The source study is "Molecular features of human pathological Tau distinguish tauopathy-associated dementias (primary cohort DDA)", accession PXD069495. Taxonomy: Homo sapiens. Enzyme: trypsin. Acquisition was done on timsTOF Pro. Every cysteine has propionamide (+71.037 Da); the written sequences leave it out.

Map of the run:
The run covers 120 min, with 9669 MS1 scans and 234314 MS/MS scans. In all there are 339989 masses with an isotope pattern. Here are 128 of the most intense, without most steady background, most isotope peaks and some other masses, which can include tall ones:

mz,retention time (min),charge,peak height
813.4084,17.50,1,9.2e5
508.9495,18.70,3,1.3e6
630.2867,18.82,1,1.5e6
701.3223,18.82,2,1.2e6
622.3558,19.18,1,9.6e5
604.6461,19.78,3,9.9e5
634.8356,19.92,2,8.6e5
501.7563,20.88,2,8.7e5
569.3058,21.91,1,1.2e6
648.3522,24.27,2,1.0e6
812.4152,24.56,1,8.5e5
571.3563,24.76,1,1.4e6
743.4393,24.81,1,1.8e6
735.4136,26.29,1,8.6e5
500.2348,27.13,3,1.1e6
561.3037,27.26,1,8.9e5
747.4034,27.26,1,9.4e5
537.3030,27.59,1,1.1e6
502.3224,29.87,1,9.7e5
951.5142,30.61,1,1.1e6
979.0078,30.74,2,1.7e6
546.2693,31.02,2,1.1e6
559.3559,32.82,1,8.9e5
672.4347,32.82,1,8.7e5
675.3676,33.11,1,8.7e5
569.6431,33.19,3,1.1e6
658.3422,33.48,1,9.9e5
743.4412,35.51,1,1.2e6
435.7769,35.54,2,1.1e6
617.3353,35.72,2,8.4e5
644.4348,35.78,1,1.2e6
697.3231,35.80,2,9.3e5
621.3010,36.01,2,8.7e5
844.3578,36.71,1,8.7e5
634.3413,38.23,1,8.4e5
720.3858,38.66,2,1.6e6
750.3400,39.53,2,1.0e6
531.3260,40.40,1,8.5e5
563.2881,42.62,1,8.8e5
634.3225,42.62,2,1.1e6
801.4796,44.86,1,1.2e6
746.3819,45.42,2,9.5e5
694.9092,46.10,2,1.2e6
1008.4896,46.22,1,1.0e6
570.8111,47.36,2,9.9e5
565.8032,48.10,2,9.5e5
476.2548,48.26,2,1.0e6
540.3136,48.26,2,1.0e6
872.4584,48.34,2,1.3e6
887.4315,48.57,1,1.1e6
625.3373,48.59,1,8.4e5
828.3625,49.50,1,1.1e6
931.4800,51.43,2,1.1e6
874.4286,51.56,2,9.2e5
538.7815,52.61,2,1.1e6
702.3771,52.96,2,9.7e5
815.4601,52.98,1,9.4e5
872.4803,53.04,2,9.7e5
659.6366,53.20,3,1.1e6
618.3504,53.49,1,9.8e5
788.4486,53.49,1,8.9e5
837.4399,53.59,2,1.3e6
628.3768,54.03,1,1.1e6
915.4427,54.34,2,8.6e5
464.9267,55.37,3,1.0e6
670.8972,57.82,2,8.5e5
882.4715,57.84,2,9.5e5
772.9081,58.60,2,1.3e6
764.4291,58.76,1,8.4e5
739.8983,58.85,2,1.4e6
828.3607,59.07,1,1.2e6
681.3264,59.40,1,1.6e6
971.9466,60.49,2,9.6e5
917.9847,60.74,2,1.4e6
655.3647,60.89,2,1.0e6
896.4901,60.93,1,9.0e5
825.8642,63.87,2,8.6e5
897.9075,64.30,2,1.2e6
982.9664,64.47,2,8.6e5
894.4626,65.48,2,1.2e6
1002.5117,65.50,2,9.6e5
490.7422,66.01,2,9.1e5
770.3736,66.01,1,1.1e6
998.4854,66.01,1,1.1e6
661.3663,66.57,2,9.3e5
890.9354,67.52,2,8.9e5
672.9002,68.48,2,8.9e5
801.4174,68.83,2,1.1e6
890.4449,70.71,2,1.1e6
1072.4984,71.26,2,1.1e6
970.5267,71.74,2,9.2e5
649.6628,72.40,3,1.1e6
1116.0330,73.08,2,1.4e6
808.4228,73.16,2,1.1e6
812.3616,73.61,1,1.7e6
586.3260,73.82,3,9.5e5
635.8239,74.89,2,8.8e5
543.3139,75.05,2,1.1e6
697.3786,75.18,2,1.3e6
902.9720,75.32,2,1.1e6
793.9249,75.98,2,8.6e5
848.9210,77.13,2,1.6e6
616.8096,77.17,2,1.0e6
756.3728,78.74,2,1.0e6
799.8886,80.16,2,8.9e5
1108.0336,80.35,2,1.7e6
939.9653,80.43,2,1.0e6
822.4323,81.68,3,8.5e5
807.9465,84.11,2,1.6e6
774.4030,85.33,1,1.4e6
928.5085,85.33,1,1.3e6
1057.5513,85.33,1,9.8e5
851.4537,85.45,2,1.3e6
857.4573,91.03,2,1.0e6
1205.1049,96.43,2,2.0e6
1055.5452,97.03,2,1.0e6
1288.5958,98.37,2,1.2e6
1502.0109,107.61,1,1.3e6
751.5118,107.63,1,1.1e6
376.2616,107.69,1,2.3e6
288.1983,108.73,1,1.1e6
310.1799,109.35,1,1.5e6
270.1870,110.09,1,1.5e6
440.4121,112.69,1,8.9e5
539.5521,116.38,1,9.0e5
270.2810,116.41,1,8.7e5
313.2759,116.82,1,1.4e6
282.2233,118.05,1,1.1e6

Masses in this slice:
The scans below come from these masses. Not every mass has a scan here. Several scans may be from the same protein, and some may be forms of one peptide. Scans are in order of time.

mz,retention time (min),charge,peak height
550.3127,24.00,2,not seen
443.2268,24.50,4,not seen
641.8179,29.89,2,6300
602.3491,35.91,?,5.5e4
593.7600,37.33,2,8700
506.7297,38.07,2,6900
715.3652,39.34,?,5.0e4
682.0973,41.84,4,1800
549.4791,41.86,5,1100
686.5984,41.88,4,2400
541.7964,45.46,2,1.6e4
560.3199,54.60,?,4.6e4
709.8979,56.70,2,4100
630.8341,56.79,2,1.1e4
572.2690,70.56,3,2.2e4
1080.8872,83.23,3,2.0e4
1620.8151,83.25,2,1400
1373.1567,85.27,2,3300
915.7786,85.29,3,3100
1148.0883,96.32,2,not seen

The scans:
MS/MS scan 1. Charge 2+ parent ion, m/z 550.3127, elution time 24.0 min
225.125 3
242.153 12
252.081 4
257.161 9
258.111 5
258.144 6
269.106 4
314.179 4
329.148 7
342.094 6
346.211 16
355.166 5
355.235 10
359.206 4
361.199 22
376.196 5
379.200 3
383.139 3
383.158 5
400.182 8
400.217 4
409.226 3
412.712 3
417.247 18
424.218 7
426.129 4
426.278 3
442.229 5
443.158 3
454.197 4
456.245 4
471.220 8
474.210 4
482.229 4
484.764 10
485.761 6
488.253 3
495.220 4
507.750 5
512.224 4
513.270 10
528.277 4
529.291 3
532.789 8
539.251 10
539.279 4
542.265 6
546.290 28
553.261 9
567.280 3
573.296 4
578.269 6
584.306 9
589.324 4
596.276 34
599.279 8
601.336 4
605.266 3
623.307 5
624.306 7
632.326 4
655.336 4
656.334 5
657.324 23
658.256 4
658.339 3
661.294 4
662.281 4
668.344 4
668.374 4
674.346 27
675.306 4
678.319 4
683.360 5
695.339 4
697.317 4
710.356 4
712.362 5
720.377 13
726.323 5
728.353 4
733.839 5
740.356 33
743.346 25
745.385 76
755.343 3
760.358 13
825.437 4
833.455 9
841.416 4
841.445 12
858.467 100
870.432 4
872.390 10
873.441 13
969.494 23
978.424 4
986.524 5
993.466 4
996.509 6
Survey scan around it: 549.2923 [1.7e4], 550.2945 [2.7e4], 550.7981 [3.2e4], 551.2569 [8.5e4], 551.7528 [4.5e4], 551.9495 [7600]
Ions assigned: [(346.211, "y3"), (417.247, "y4"), (546.290, "y5"), (674.346, "y6"), (745.385, "y7"), (858.467, "y8"), (986.524, "y9"), (242.153, "b2"), (355.235, "b3"), (426.278, "b4"), (683.360, "b6"), (825.437, "b8"), (257.161, "y2-H2O"), (258.144, "y2-NH3"), (400.217, "y4-NH3"), (528.277, "y5-H2O"), (656.334, "y6-H2O"), (657.324, "y6-NH3"), (728.353, "y7-NH3"), (841.445, "y8-NH3"), (969.494, "y9-NH3"), (484.764, "y9-H2O^2"), (225.125, "b2-NH3"), (258.111, "internal QE"), (329.148, "internal AQE"), (400.182, "internal AQEA"), (442.229, "internal LAQE")]
Candidate peptides:
1. LQLAQEAAQK | 99%

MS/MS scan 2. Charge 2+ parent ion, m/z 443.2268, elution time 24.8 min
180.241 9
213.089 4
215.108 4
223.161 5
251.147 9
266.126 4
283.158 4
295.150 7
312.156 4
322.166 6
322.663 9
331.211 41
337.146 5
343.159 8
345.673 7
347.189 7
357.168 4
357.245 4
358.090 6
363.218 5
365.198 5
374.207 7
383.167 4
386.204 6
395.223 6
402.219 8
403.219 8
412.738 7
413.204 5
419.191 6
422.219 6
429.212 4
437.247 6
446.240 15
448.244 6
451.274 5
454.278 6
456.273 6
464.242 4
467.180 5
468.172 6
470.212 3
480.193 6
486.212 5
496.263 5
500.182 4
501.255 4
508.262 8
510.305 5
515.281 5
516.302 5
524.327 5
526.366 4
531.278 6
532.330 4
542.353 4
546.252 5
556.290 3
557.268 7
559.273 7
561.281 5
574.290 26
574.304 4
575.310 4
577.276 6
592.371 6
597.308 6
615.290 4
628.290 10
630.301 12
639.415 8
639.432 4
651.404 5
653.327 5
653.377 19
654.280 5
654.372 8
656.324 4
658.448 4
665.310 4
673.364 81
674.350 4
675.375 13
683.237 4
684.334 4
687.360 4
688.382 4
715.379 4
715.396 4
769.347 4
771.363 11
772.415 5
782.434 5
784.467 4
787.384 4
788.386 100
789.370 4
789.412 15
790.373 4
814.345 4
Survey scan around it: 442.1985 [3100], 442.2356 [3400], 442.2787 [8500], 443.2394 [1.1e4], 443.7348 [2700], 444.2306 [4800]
Ions assigned: [(331.211, "y3"), (446.240, "y4"), (574.290, "y5"), (673.364, "y6"), (788.386, "y7"), (213.089, "b2"), (312.156, "b3"), (429.212, "y4-NH3"), (215.108, "y4-NH3^2"), (556.290, "y5-H2O"), (557.268, "y5-NH3"), (656.324, "y6-NH3"), (771.363, "y7-NH3")]
Candidate peptides:
1. PDVQDGVR | 99%

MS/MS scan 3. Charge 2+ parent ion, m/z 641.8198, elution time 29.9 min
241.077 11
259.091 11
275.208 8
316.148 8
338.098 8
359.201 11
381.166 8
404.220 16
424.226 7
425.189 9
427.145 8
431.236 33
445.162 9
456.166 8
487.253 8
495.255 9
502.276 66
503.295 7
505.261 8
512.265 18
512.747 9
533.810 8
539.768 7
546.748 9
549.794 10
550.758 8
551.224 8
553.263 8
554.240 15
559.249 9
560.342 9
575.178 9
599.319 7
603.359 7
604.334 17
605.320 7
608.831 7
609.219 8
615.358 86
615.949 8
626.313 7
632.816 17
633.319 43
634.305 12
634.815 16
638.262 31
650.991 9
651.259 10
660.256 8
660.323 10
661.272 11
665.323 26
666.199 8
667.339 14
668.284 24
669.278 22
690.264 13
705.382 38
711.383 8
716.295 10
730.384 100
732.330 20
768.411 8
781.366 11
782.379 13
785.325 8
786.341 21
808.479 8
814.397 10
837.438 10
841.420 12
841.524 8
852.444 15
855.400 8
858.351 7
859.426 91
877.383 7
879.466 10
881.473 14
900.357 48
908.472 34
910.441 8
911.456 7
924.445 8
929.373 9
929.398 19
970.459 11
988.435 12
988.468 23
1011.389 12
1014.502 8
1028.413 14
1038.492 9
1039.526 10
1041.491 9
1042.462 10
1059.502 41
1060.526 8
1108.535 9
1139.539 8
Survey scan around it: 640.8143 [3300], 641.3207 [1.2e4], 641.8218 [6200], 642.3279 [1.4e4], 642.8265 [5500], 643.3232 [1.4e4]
Ions assigned: -
Candidate peptides: not identified

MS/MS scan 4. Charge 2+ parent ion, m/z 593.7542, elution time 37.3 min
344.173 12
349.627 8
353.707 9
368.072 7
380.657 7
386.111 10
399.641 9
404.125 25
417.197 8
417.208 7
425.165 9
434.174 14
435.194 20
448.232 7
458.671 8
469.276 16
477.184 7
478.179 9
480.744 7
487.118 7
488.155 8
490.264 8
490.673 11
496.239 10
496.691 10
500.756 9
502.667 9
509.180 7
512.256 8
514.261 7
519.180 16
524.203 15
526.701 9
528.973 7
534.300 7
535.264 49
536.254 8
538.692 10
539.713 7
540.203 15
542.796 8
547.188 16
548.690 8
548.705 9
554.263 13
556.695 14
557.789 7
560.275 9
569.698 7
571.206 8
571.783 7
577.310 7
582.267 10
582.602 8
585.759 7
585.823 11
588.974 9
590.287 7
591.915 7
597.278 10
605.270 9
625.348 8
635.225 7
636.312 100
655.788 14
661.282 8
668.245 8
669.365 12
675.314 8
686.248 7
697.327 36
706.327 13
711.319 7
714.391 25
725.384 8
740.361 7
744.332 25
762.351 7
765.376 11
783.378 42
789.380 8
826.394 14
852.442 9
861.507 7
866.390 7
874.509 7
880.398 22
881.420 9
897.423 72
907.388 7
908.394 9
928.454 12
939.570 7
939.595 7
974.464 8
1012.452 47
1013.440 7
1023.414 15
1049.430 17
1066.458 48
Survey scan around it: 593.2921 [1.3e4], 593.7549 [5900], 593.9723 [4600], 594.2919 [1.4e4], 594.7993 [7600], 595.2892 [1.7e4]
Ions assigned: [(448.232, "y3"), (535.264, "y4"), (636.312, "y5"), (783.378, "y6"), (897.423, "y7"), (1012.452, "y8"), (404.125, "b3"), (344.173, "y2-NH3"), (765.376, "y6-H2O"), (880.398, "y7-NH3"), (386.111, "b3-H2O")]
Candidate peptides:
1. CDNFTSSWR | 99%

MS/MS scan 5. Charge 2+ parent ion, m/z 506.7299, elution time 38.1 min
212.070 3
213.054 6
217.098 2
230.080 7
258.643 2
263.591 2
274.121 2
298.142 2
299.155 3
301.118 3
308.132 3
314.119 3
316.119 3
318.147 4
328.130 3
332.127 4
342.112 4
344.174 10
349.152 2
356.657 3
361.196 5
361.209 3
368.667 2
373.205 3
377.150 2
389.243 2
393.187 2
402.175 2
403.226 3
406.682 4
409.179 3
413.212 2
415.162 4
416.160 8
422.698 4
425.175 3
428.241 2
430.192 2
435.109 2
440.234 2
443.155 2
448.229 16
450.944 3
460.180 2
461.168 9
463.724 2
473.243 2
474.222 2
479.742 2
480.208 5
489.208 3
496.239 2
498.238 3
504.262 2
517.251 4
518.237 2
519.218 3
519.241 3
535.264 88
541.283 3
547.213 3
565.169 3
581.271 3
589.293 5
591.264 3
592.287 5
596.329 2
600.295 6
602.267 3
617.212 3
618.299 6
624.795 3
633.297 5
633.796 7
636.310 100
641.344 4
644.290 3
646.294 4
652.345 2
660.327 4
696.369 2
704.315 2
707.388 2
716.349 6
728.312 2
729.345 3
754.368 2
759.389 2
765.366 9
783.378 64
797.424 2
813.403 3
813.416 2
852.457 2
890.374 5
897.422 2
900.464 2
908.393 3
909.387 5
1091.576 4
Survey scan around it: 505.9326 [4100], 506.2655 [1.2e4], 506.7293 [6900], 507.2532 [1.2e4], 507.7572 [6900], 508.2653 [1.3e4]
Relative to scan 4, this peptide measures about 174.05 Da lighter. Shared peaks include scan 4's y3, y4, y5, y6 and y7. Shifted by that mass: scan 4's b3 to 230.080 (b2 here).
Ions assigned: [(361.196, "y2"), (448.229, "y3"), (535.264, "y4"), (636.310, "y5"), (783.378, "y6"), (897.422, "y7"), (230.080, "b2"), (377.150, "b3"), (344.174, "y2-NH3"), (517.251, "y4-H2O"), (518.237, "y4-NH3"), (618.299, "y5-H2O"), (765.366, "y6-H2O"), (212.070, "b2-H2O"), (213.054, "b2-NH3"), (460.180, "b4-H2O"), (461.168, "b4-NH3"), (547.213, "b5-H2O"), (349.152, "a3"), (274.121, "internal SW")]
Candidate peptides:
1. DNFTSSWR | 99%

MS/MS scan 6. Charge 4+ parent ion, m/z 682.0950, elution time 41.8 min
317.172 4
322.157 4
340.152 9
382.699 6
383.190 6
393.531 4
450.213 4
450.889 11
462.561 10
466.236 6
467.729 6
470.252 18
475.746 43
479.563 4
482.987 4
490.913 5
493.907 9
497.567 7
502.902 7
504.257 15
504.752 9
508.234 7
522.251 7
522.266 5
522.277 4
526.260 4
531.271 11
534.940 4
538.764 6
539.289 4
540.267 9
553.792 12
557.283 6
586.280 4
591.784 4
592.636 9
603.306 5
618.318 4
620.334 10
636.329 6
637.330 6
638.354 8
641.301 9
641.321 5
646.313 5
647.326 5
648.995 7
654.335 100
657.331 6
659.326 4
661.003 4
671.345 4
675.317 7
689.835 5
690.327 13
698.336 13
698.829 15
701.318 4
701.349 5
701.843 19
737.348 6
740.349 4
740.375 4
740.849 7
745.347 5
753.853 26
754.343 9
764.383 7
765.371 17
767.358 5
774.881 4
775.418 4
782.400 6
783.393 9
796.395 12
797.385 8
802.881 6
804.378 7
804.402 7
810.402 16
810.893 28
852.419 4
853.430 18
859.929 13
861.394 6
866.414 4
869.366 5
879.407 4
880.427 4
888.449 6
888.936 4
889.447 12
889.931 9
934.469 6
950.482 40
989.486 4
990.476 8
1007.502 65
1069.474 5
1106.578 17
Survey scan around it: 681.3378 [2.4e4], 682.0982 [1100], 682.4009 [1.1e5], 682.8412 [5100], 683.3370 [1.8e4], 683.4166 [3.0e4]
Ions assigned: [(470.252, "y3"), (557.283, "y4"), (654.335, "y5"), (782.400, "y6"), (853.430, "y7"), (950.482, "y8"), (475.746, "y8^2"), (1007.502, "y9"), (504.257, "y9^2"), (1106.578, "y10"), (553.792, "y10^2"), (539.289, "b5"), (638.354, "b6"), (775.418, "b7"), (689.835, "b12^2"), (753.853, "b13^2"), (502.902, "b13^3"), (810.402, "b14^2"), (859.929, "b15^2"), (888.449, "b16^2"), (592.636, "b16^3"), (540.267, "y4-NH3"), (636.329, "y5-H2O"), (764.383, "y6-H2O"), (765.371, "y6-NH3"), (382.699, "y6-H2O^2"), (383.190, "y6-NH3^2"), (989.486, "y9-H2O"), (990.476, "y9-NH3"), (340.152, "b3-NH3"), (522.251, "b5-NH3"), (620.334, "b6-H2O"), (745.347, "b13-NH3^2"), (450.213, "internal QPSH"), (508.234, "internal PSHW")]
Candidate peptides:
1. QVEVT(-18.01)VHKGDECQLVGPAQPSHWK | 65%
2. QVE(-18.01)VTVHKGDECQLVGPAQPSHWK | 10%
3. QVEVTVHKGD(-18.01)ECQLVGPAQPSHWK | 10%
4. QVEVTVHKGDE(-18.01)CQLVGPAQPSHWK | 5%
Positional isomers that this scan does not fully resolve.

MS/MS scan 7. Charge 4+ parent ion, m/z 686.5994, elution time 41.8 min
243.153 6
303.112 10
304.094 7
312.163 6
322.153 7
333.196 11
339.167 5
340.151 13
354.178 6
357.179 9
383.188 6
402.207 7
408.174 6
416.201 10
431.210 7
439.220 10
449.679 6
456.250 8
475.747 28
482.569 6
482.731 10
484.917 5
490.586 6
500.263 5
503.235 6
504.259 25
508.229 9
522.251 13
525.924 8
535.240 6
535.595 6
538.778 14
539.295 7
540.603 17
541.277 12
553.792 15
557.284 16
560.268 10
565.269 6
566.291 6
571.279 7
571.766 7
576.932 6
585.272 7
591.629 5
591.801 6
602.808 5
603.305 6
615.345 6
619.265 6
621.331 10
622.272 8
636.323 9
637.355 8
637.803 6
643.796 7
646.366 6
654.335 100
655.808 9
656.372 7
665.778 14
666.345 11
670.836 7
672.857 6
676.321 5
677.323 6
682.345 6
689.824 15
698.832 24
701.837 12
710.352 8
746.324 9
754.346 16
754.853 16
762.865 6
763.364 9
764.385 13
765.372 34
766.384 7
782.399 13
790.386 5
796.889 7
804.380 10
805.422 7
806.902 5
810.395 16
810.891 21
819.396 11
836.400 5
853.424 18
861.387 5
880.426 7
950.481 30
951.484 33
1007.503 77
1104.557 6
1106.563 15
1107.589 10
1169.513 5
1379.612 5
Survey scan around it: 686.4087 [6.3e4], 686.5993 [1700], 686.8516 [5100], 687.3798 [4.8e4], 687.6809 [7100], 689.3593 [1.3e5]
Ions assigned: [(333.196, "y2"), (654.335, "y5"), (782.399, "y6"), (853.424, "y7"), (950.481, "y8"), (475.747, "y8^2"), (1007.503, "y9"), (504.259, "y9^2"), (1106.563, "y10"), (553.792, "y10^2"), (763.364, "y20^3"), (357.179, "b3"), (456.250, "b4"), (557.284, "b5"), (656.372, "b6"), (698.832, "b12^2"), (762.865, "b13^2"), (819.396, "b14^2"), (636.323, "y5-H2O"), (764.385, "y6-H2O"), (765.372, "y6-NH3"), (383.188, "y6-NH3^2"), (836.400, "y7-NH3"), (339.167, "b3-H2O"), (340.151, "b3-NH3"), (439.220, "b4-NH3"), (538.778, "b10-NH3^2"), (602.808, "b11-H2O^2"), (603.305, "b11-NH3^2"), (1379.612, "b12-NH3"), (689.824, "b12-H2O^2"), (754.346, "b13-NH3^2"), (810.395, "b14-H2O^2"), (810.891, "b14-NH3^2"), (682.345, "p-NH3^4"), (303.112, "internal CQ"), (322.153, "internal PSH"), (354.178, "internal GPAQ"), (508.229, "internal PSHW"), (754.853, "b13-NH3^2 iso1"), (951.484, "y8 iso1")]
Candidate peptides:
1. QVEVTVHKGDECQLVGPAQPSHWK | 99%

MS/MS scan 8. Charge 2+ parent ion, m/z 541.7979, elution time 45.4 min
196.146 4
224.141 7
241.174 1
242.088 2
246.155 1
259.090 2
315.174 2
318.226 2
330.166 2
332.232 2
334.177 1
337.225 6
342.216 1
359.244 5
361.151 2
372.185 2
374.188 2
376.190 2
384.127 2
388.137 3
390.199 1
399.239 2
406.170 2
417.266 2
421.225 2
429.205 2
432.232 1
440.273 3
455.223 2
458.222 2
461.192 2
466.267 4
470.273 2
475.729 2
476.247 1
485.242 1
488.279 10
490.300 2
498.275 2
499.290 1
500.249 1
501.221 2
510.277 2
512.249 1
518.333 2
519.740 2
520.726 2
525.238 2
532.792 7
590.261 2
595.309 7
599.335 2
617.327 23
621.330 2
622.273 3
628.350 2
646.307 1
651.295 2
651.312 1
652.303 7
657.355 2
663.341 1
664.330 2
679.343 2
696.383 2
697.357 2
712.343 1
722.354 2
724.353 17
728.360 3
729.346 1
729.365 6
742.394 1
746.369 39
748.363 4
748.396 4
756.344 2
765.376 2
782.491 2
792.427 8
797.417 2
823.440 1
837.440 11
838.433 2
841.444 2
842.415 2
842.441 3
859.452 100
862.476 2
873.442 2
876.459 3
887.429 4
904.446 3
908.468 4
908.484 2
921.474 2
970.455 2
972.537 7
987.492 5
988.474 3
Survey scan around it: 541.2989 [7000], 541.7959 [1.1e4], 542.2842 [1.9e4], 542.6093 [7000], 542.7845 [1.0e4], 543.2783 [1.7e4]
Ions assigned: -
Candidate peptides: unidentified

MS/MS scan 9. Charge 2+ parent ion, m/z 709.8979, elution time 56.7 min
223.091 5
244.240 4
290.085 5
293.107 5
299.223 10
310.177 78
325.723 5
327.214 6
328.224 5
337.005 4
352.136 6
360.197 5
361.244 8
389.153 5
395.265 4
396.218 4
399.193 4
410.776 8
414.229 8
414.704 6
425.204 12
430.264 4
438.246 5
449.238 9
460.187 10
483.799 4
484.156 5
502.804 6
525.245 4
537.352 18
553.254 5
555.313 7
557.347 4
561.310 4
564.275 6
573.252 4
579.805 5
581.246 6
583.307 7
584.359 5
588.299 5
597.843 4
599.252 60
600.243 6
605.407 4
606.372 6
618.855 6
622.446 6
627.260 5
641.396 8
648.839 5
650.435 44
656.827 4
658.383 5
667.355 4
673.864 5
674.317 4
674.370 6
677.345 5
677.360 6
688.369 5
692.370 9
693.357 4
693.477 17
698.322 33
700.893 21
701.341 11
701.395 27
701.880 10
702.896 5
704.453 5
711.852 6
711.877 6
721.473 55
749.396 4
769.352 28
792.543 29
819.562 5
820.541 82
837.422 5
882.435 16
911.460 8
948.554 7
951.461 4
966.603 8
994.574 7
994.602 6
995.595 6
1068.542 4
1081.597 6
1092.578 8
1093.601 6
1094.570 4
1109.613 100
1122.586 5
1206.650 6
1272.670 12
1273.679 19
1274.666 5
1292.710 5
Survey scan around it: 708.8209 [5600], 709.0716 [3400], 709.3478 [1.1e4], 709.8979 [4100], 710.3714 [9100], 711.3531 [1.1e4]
Ions assigned: [(310.177, "y2"), (425.204, "y3"), (599.252, "y4"), (698.322, "y5"), (769.352, "y6"), (882.435, "y7"), (1092.578, "y9"), (327.214, "b3"), (537.352, "b5"), (650.435, "b6"), (325.723, "b6^2"), (721.473, "b7"), (361.244, "b7^2"), (820.541, "b8"), (410.776, "b8^2"), (994.574, "b9"), (1109.613, "b10"), (555.313, "b10^2"), (1272.670, "b11"), (581.246, "y4-H2O"), (704.453, "b7-NH3"), (299.223, "a3"), (693.477, "a7"), (792.543, "a8"), (700.893, "p-H2O^2"), (395.265, "internal PLLA"), (460.187, "internal AVCD"), (701.395, "p-H2O^2 iso1")]
Candidate peptides:
1. GRLPLLAVCDYK | 99%

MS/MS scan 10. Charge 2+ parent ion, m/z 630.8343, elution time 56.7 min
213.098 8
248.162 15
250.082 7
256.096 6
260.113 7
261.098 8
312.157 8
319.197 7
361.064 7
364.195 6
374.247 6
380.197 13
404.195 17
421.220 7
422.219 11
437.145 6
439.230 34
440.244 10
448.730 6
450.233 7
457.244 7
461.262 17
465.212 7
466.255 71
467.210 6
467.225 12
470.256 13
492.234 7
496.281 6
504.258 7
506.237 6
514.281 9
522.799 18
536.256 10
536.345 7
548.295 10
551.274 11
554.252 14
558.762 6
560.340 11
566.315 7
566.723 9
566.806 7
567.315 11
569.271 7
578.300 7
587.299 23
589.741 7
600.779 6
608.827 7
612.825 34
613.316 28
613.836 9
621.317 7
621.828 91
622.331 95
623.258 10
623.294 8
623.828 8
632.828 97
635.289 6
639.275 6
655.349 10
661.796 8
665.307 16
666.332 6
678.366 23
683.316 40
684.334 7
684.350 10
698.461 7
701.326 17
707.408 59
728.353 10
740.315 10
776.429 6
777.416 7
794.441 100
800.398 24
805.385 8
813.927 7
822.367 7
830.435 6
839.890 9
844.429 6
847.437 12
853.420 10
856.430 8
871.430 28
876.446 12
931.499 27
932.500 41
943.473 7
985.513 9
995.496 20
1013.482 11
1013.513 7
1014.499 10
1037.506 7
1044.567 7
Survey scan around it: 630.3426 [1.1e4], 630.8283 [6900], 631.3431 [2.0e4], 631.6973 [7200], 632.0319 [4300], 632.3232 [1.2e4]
Ions assigned: [(248.162, "y2"), (319.197, "y3"), (560.340, "y6"), (707.408, "y7"), (794.441, "y8"), (931.499, "y9"), (466.255, "y9^2"), (1044.567, "y10"), (522.799, "y10^2"), (566.315, "y11^2"), (467.225, "b4"), (554.252, "b5"), (701.326, "b6"), (800.398, "b7"), (871.430, "b8"), (1013.513, "b10"), (776.429, "y8-H2O"), (777.416, "y8-NH3"), (457.244, "y9-H2O^2"), (514.281, "y10-NH3^2"), (312.157, "b3-H2O"), (536.256, "b5-H2O"), (683.316, "b6-H2O"), (853.420, "b8-H2O"), (995.496, "b10-H2O"), (439.230, "a4"), (985.513, "a10"), (621.828, "p-H2O^2"), (622.331, "p-NH3^2")]
Candidate peptides:
1. ESLHSFVAAATK | 99%

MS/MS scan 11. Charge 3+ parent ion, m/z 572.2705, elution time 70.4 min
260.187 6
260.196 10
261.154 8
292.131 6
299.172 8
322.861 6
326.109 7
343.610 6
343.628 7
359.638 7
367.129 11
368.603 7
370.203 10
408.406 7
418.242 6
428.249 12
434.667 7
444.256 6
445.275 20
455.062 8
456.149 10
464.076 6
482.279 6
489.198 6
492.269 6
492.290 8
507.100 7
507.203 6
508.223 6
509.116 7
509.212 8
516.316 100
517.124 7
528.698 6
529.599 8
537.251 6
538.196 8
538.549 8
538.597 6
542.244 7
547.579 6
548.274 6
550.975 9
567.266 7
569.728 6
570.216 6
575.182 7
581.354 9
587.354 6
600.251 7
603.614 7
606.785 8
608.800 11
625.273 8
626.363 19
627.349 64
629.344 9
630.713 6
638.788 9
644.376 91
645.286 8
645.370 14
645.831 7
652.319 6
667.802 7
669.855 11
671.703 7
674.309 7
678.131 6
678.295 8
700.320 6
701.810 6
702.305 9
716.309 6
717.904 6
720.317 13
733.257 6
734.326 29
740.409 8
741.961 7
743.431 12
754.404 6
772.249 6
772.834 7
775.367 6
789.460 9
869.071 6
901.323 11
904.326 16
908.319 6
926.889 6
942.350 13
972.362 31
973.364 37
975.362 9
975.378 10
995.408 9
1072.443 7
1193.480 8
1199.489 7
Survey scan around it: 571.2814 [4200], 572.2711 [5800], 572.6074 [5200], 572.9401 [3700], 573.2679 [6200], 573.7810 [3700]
Ions assigned: [(260.196, "y2"), (445.275, "y4"), (516.316, "y5"), (644.376, "y6"), (743.431, "y7"), (772.834, "y14^2"), (901.323, "b8"), (972.362, "b9"), (1199.489, "b11"), (428.249, "y4-NH3"), (627.349, "y6-NH3"), (299.172, "internal AVQ"), (973.364, "b9 iso1")]
Candidate peptides:
1. GIYQSLEGAVQAGQLK and an iron(III) ion in place of three protons (+52.911 Da), position not fixed by the fragments | 40%

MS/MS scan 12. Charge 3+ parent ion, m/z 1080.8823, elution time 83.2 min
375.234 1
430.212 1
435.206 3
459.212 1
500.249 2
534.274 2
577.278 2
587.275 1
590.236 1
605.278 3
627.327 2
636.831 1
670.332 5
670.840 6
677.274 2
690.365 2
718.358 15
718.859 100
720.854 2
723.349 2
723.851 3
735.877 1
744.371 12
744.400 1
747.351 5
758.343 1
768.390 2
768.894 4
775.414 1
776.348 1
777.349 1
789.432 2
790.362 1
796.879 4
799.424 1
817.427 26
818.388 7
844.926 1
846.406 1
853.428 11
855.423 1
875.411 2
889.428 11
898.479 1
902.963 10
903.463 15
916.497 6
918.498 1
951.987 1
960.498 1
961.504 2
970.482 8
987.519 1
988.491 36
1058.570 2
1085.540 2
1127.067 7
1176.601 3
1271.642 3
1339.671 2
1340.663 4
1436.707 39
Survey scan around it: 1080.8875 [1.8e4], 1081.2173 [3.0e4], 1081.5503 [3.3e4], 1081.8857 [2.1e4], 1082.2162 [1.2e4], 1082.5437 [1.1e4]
Ions assigned: [(375.234, "y3"), (670.332, "y12^2"), (1436.707, "y13"), (718.859, "y13^2"), (768.390, "y14^2"), (1127.067, "y20^2"), (1176.601, "y21^2"), (747.351, "b8"), (818.388, "b9"), (889.428, "b10"), (988.491, "b11"), (1085.540, "b12"), (1271.642, "b14"), (970.482, "b11-H2O"), (960.498, "a11"), (435.206, "internal CFL"), (534.274, "internal VCFL"), (605.278, "internal PSVCF"), (718.358, "internal PSVCFL"), (670.840, "y12^2 iso1"), (768.894, "y14^2 iso1")]
Candidate peptides:
1. VLSSSGSEAAVPSVCFLVPPPNQEAQEAVTR | 90%

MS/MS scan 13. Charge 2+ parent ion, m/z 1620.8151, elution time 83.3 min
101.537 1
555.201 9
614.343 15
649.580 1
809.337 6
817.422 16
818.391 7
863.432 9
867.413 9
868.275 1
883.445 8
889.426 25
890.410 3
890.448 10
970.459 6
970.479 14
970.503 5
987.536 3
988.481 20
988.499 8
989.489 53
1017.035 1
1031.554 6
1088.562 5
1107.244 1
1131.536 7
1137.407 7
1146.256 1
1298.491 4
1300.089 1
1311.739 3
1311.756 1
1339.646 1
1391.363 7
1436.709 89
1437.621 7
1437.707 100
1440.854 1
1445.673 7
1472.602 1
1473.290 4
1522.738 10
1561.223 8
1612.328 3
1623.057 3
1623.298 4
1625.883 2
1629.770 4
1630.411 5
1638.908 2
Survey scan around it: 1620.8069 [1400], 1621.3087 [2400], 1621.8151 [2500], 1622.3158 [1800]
Same neutral mass as scan 12, in a different charge state and at about the same time. The peaks in common include scan 12's b9, b10, b11 and y13.
Ions assigned: [(1339.646, "y12"), (1436.709, "y13"), (818.391, "b9"), (889.426, "b10"), (988.499, "b11"), (1445.673, "b15"), (970.479, "b11-H2O"), (1612.328, "p-NH3^2"), (1437.707, "y13 iso1")]
Candidate peptides:
1. VLSSSGSEAAVPSVCFLVPPPNQEAQEAVTR | 60%

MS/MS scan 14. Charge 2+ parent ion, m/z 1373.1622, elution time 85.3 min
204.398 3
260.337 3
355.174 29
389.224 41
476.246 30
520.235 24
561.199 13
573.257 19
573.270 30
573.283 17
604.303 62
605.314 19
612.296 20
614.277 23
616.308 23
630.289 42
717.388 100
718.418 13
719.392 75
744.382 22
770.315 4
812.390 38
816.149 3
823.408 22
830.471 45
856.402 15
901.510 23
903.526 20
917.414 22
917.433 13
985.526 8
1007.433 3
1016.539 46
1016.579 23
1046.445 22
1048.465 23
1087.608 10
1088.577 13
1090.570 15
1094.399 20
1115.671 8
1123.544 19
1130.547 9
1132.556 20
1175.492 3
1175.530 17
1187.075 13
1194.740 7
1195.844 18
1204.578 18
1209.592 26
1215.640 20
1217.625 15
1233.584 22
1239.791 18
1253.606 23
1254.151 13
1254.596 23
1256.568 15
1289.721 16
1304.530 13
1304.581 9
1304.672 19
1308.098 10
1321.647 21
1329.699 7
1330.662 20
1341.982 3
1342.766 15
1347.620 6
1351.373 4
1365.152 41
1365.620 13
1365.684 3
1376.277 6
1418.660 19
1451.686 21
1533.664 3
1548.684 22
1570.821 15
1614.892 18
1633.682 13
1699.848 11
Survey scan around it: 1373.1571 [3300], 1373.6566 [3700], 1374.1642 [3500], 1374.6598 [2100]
Ions assigned: [(476.246, "y4"), (604.303, "y5"), (717.388, "y6"), (830.471, "y7"), (901.510, "y8"), (1016.539, "y9"), (1215.640, "y11"), (1329.699, "y12"), (1570.821, "y14"), (1699.848, "y15"), (1187.075, "y21^2"), (573.270, "b5"), (630.289, "b6"), (917.414, "b8"), (1046.445, "b9"), (1175.492, "b10"), (1308.098, "y23-NH3^2"), (355.174, "b3-H2O"), (561.199, "internal CEEQ")]
Candidate peptides:
1. LQMEAGLCEEQLNQADALLQSDVR | 99%

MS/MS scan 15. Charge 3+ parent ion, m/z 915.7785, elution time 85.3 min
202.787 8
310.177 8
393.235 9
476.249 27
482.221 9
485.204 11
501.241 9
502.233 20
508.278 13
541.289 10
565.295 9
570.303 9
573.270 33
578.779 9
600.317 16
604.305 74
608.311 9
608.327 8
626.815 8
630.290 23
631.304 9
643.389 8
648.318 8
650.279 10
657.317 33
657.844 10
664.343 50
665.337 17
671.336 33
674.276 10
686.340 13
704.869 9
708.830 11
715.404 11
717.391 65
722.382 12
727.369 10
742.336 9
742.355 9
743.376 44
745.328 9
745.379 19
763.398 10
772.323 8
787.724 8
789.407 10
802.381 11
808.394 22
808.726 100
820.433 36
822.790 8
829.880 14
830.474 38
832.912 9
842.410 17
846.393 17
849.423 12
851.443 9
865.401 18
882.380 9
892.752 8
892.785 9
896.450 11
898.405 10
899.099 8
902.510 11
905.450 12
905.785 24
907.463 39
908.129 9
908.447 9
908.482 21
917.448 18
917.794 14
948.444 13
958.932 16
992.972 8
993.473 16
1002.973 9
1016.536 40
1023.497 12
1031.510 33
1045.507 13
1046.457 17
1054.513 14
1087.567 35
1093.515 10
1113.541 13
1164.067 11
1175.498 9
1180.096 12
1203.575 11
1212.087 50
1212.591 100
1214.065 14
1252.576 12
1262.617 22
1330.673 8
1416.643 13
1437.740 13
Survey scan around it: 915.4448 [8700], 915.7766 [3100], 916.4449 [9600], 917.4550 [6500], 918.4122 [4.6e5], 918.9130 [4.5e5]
The same neutral mass as scan 14, in a different charge state and at about the same time. The peaks in common include that scan's b6, b9, b10, y4, y5, y6, y7 and y9.
Ions assigned: [(476.249, "y4"), (604.305, "y5"), (717.391, "y6"), (830.474, "y7"), (1016.536, "y9"), (1087.567, "y10"), (608.327, "y11^2"), (665.337, "y12^2"), (1252.576, "y22^2"), (502.233, "b4"), (573.270, "b5"), (630.290, "b6"), (743.376, "b7"), (1046.457, "b9"), (1175.498, "b10"), (1416.643, "b12"), (992.972, "y17-H2O^2"), (993.473, "y17-NH3^2"), (1113.541, "y20-H2O^2"), (485.204, "b4-NH3")]
Candidate peptides:
1. LQMEAGLCEEQLNQADALLQSDVR | 99%

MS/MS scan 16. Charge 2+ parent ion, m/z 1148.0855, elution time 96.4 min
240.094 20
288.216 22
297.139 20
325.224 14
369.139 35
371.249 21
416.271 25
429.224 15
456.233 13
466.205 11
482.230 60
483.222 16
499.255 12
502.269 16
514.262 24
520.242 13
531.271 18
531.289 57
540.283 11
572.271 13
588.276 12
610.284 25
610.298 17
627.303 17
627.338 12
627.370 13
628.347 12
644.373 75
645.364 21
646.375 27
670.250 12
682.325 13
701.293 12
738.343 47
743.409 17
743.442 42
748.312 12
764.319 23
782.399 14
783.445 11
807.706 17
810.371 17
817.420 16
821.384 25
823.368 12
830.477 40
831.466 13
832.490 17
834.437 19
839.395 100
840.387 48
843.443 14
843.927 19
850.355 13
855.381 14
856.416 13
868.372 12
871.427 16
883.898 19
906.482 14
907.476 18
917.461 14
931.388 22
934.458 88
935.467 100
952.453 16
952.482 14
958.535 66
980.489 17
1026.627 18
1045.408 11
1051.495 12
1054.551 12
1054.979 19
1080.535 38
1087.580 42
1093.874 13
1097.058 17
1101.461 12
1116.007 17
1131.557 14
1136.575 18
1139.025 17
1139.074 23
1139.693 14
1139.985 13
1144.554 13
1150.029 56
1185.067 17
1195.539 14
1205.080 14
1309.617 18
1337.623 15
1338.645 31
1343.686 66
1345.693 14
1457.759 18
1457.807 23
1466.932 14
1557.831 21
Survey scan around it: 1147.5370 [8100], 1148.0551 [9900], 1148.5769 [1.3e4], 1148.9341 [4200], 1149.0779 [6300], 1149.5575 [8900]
Ions assigned: [(531.289, "y4"), (644.373, "y5"), (743.442, "y6"), (830.477, "y7"), (958.535, "y8"), (1087.580, "y9"), (1343.686, "y11"), (1557.831, "y13"), (843.443, "y14^2"), (907.476, "y15^2"), (240.094, "b2"), (369.139, "b3"), (482.230, "b4"), (610.284, "b5"), (738.343, "b6"), (839.395, "b7"), (952.482, "b8"), (1080.535, "b9"), (1337.623, "b11"), (514.262, "y4-NH3"), (627.338, "y5-NH3"), (834.437, "y14-H2O^2"), (821.384, "b7-H2O"), (934.458, "b8-H2O"), (1139.074, "p-H2O^2"), (499.255, "internal QELQ"), (935.467, "b8-H2O iso1")]
Candidate peptides:
1. (-18.01)-EQELQQTLQQEQSVLDQLR | 75%

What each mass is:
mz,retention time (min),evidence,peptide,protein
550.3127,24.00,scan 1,LQLAQEAAQK,PLEC
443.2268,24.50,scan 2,PDVQDGVR,PLEC
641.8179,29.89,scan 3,no label,-
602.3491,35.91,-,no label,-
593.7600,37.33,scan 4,CDNFTSSWR,PLEC
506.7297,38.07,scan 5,DNFTSSWR,PLEC
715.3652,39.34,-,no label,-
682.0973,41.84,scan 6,QVEVT(-18.01)VHKGDECQLVGPAQPSHWK (site uncertain),PLEC
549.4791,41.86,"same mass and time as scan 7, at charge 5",QVEVTVHKGDECQLVGPAQPSHWK,PLEC
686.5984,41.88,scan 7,QVEVTVHKGDECQLVGPAQPSHWK,PLEC
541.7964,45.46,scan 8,no label,-
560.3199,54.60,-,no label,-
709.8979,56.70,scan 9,GRLPLLAVCDYK,PLEC
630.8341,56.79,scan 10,ESLHSFVAAATK,PLEC
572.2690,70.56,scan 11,"GIYQSLEGAVQAGQLK plus an iron(III) ion in place of three protons (+52.911 Da), site not determined (only a guess)","PLEC, if the peptide is right"
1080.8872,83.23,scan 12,VLSSSGSEAAVPSVCFLVPPPNQEAQEAVTR,PLEC
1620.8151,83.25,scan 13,VLSSSGSEAAVPSVCFLVPPPNQEAQEAVTR (uncertain),"PLEC, if the peptide is right"
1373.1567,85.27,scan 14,LQMEAGLCEEQLNQADALLQSDVR,PLEC
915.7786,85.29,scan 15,LQMEAGLCEEQLNQADALLQSDVR,PLEC
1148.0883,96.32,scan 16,(-18.01)-EQELQQTLQQEQSVLDQLR (uncertain),"PLEC, if the peptide is right"

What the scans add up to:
- Scans 1, 2, 4, 5, 6, 7, 9, 10, 12, 14 and 15: 9 peptides of Plectin (PLEC, Q15149). These scans cover residues 317-325, 403-410, 538-561, 753-764, 942-1008 and 2173-2182 of its 4684 residues. Scans 11, 13 and 16 may belong here too.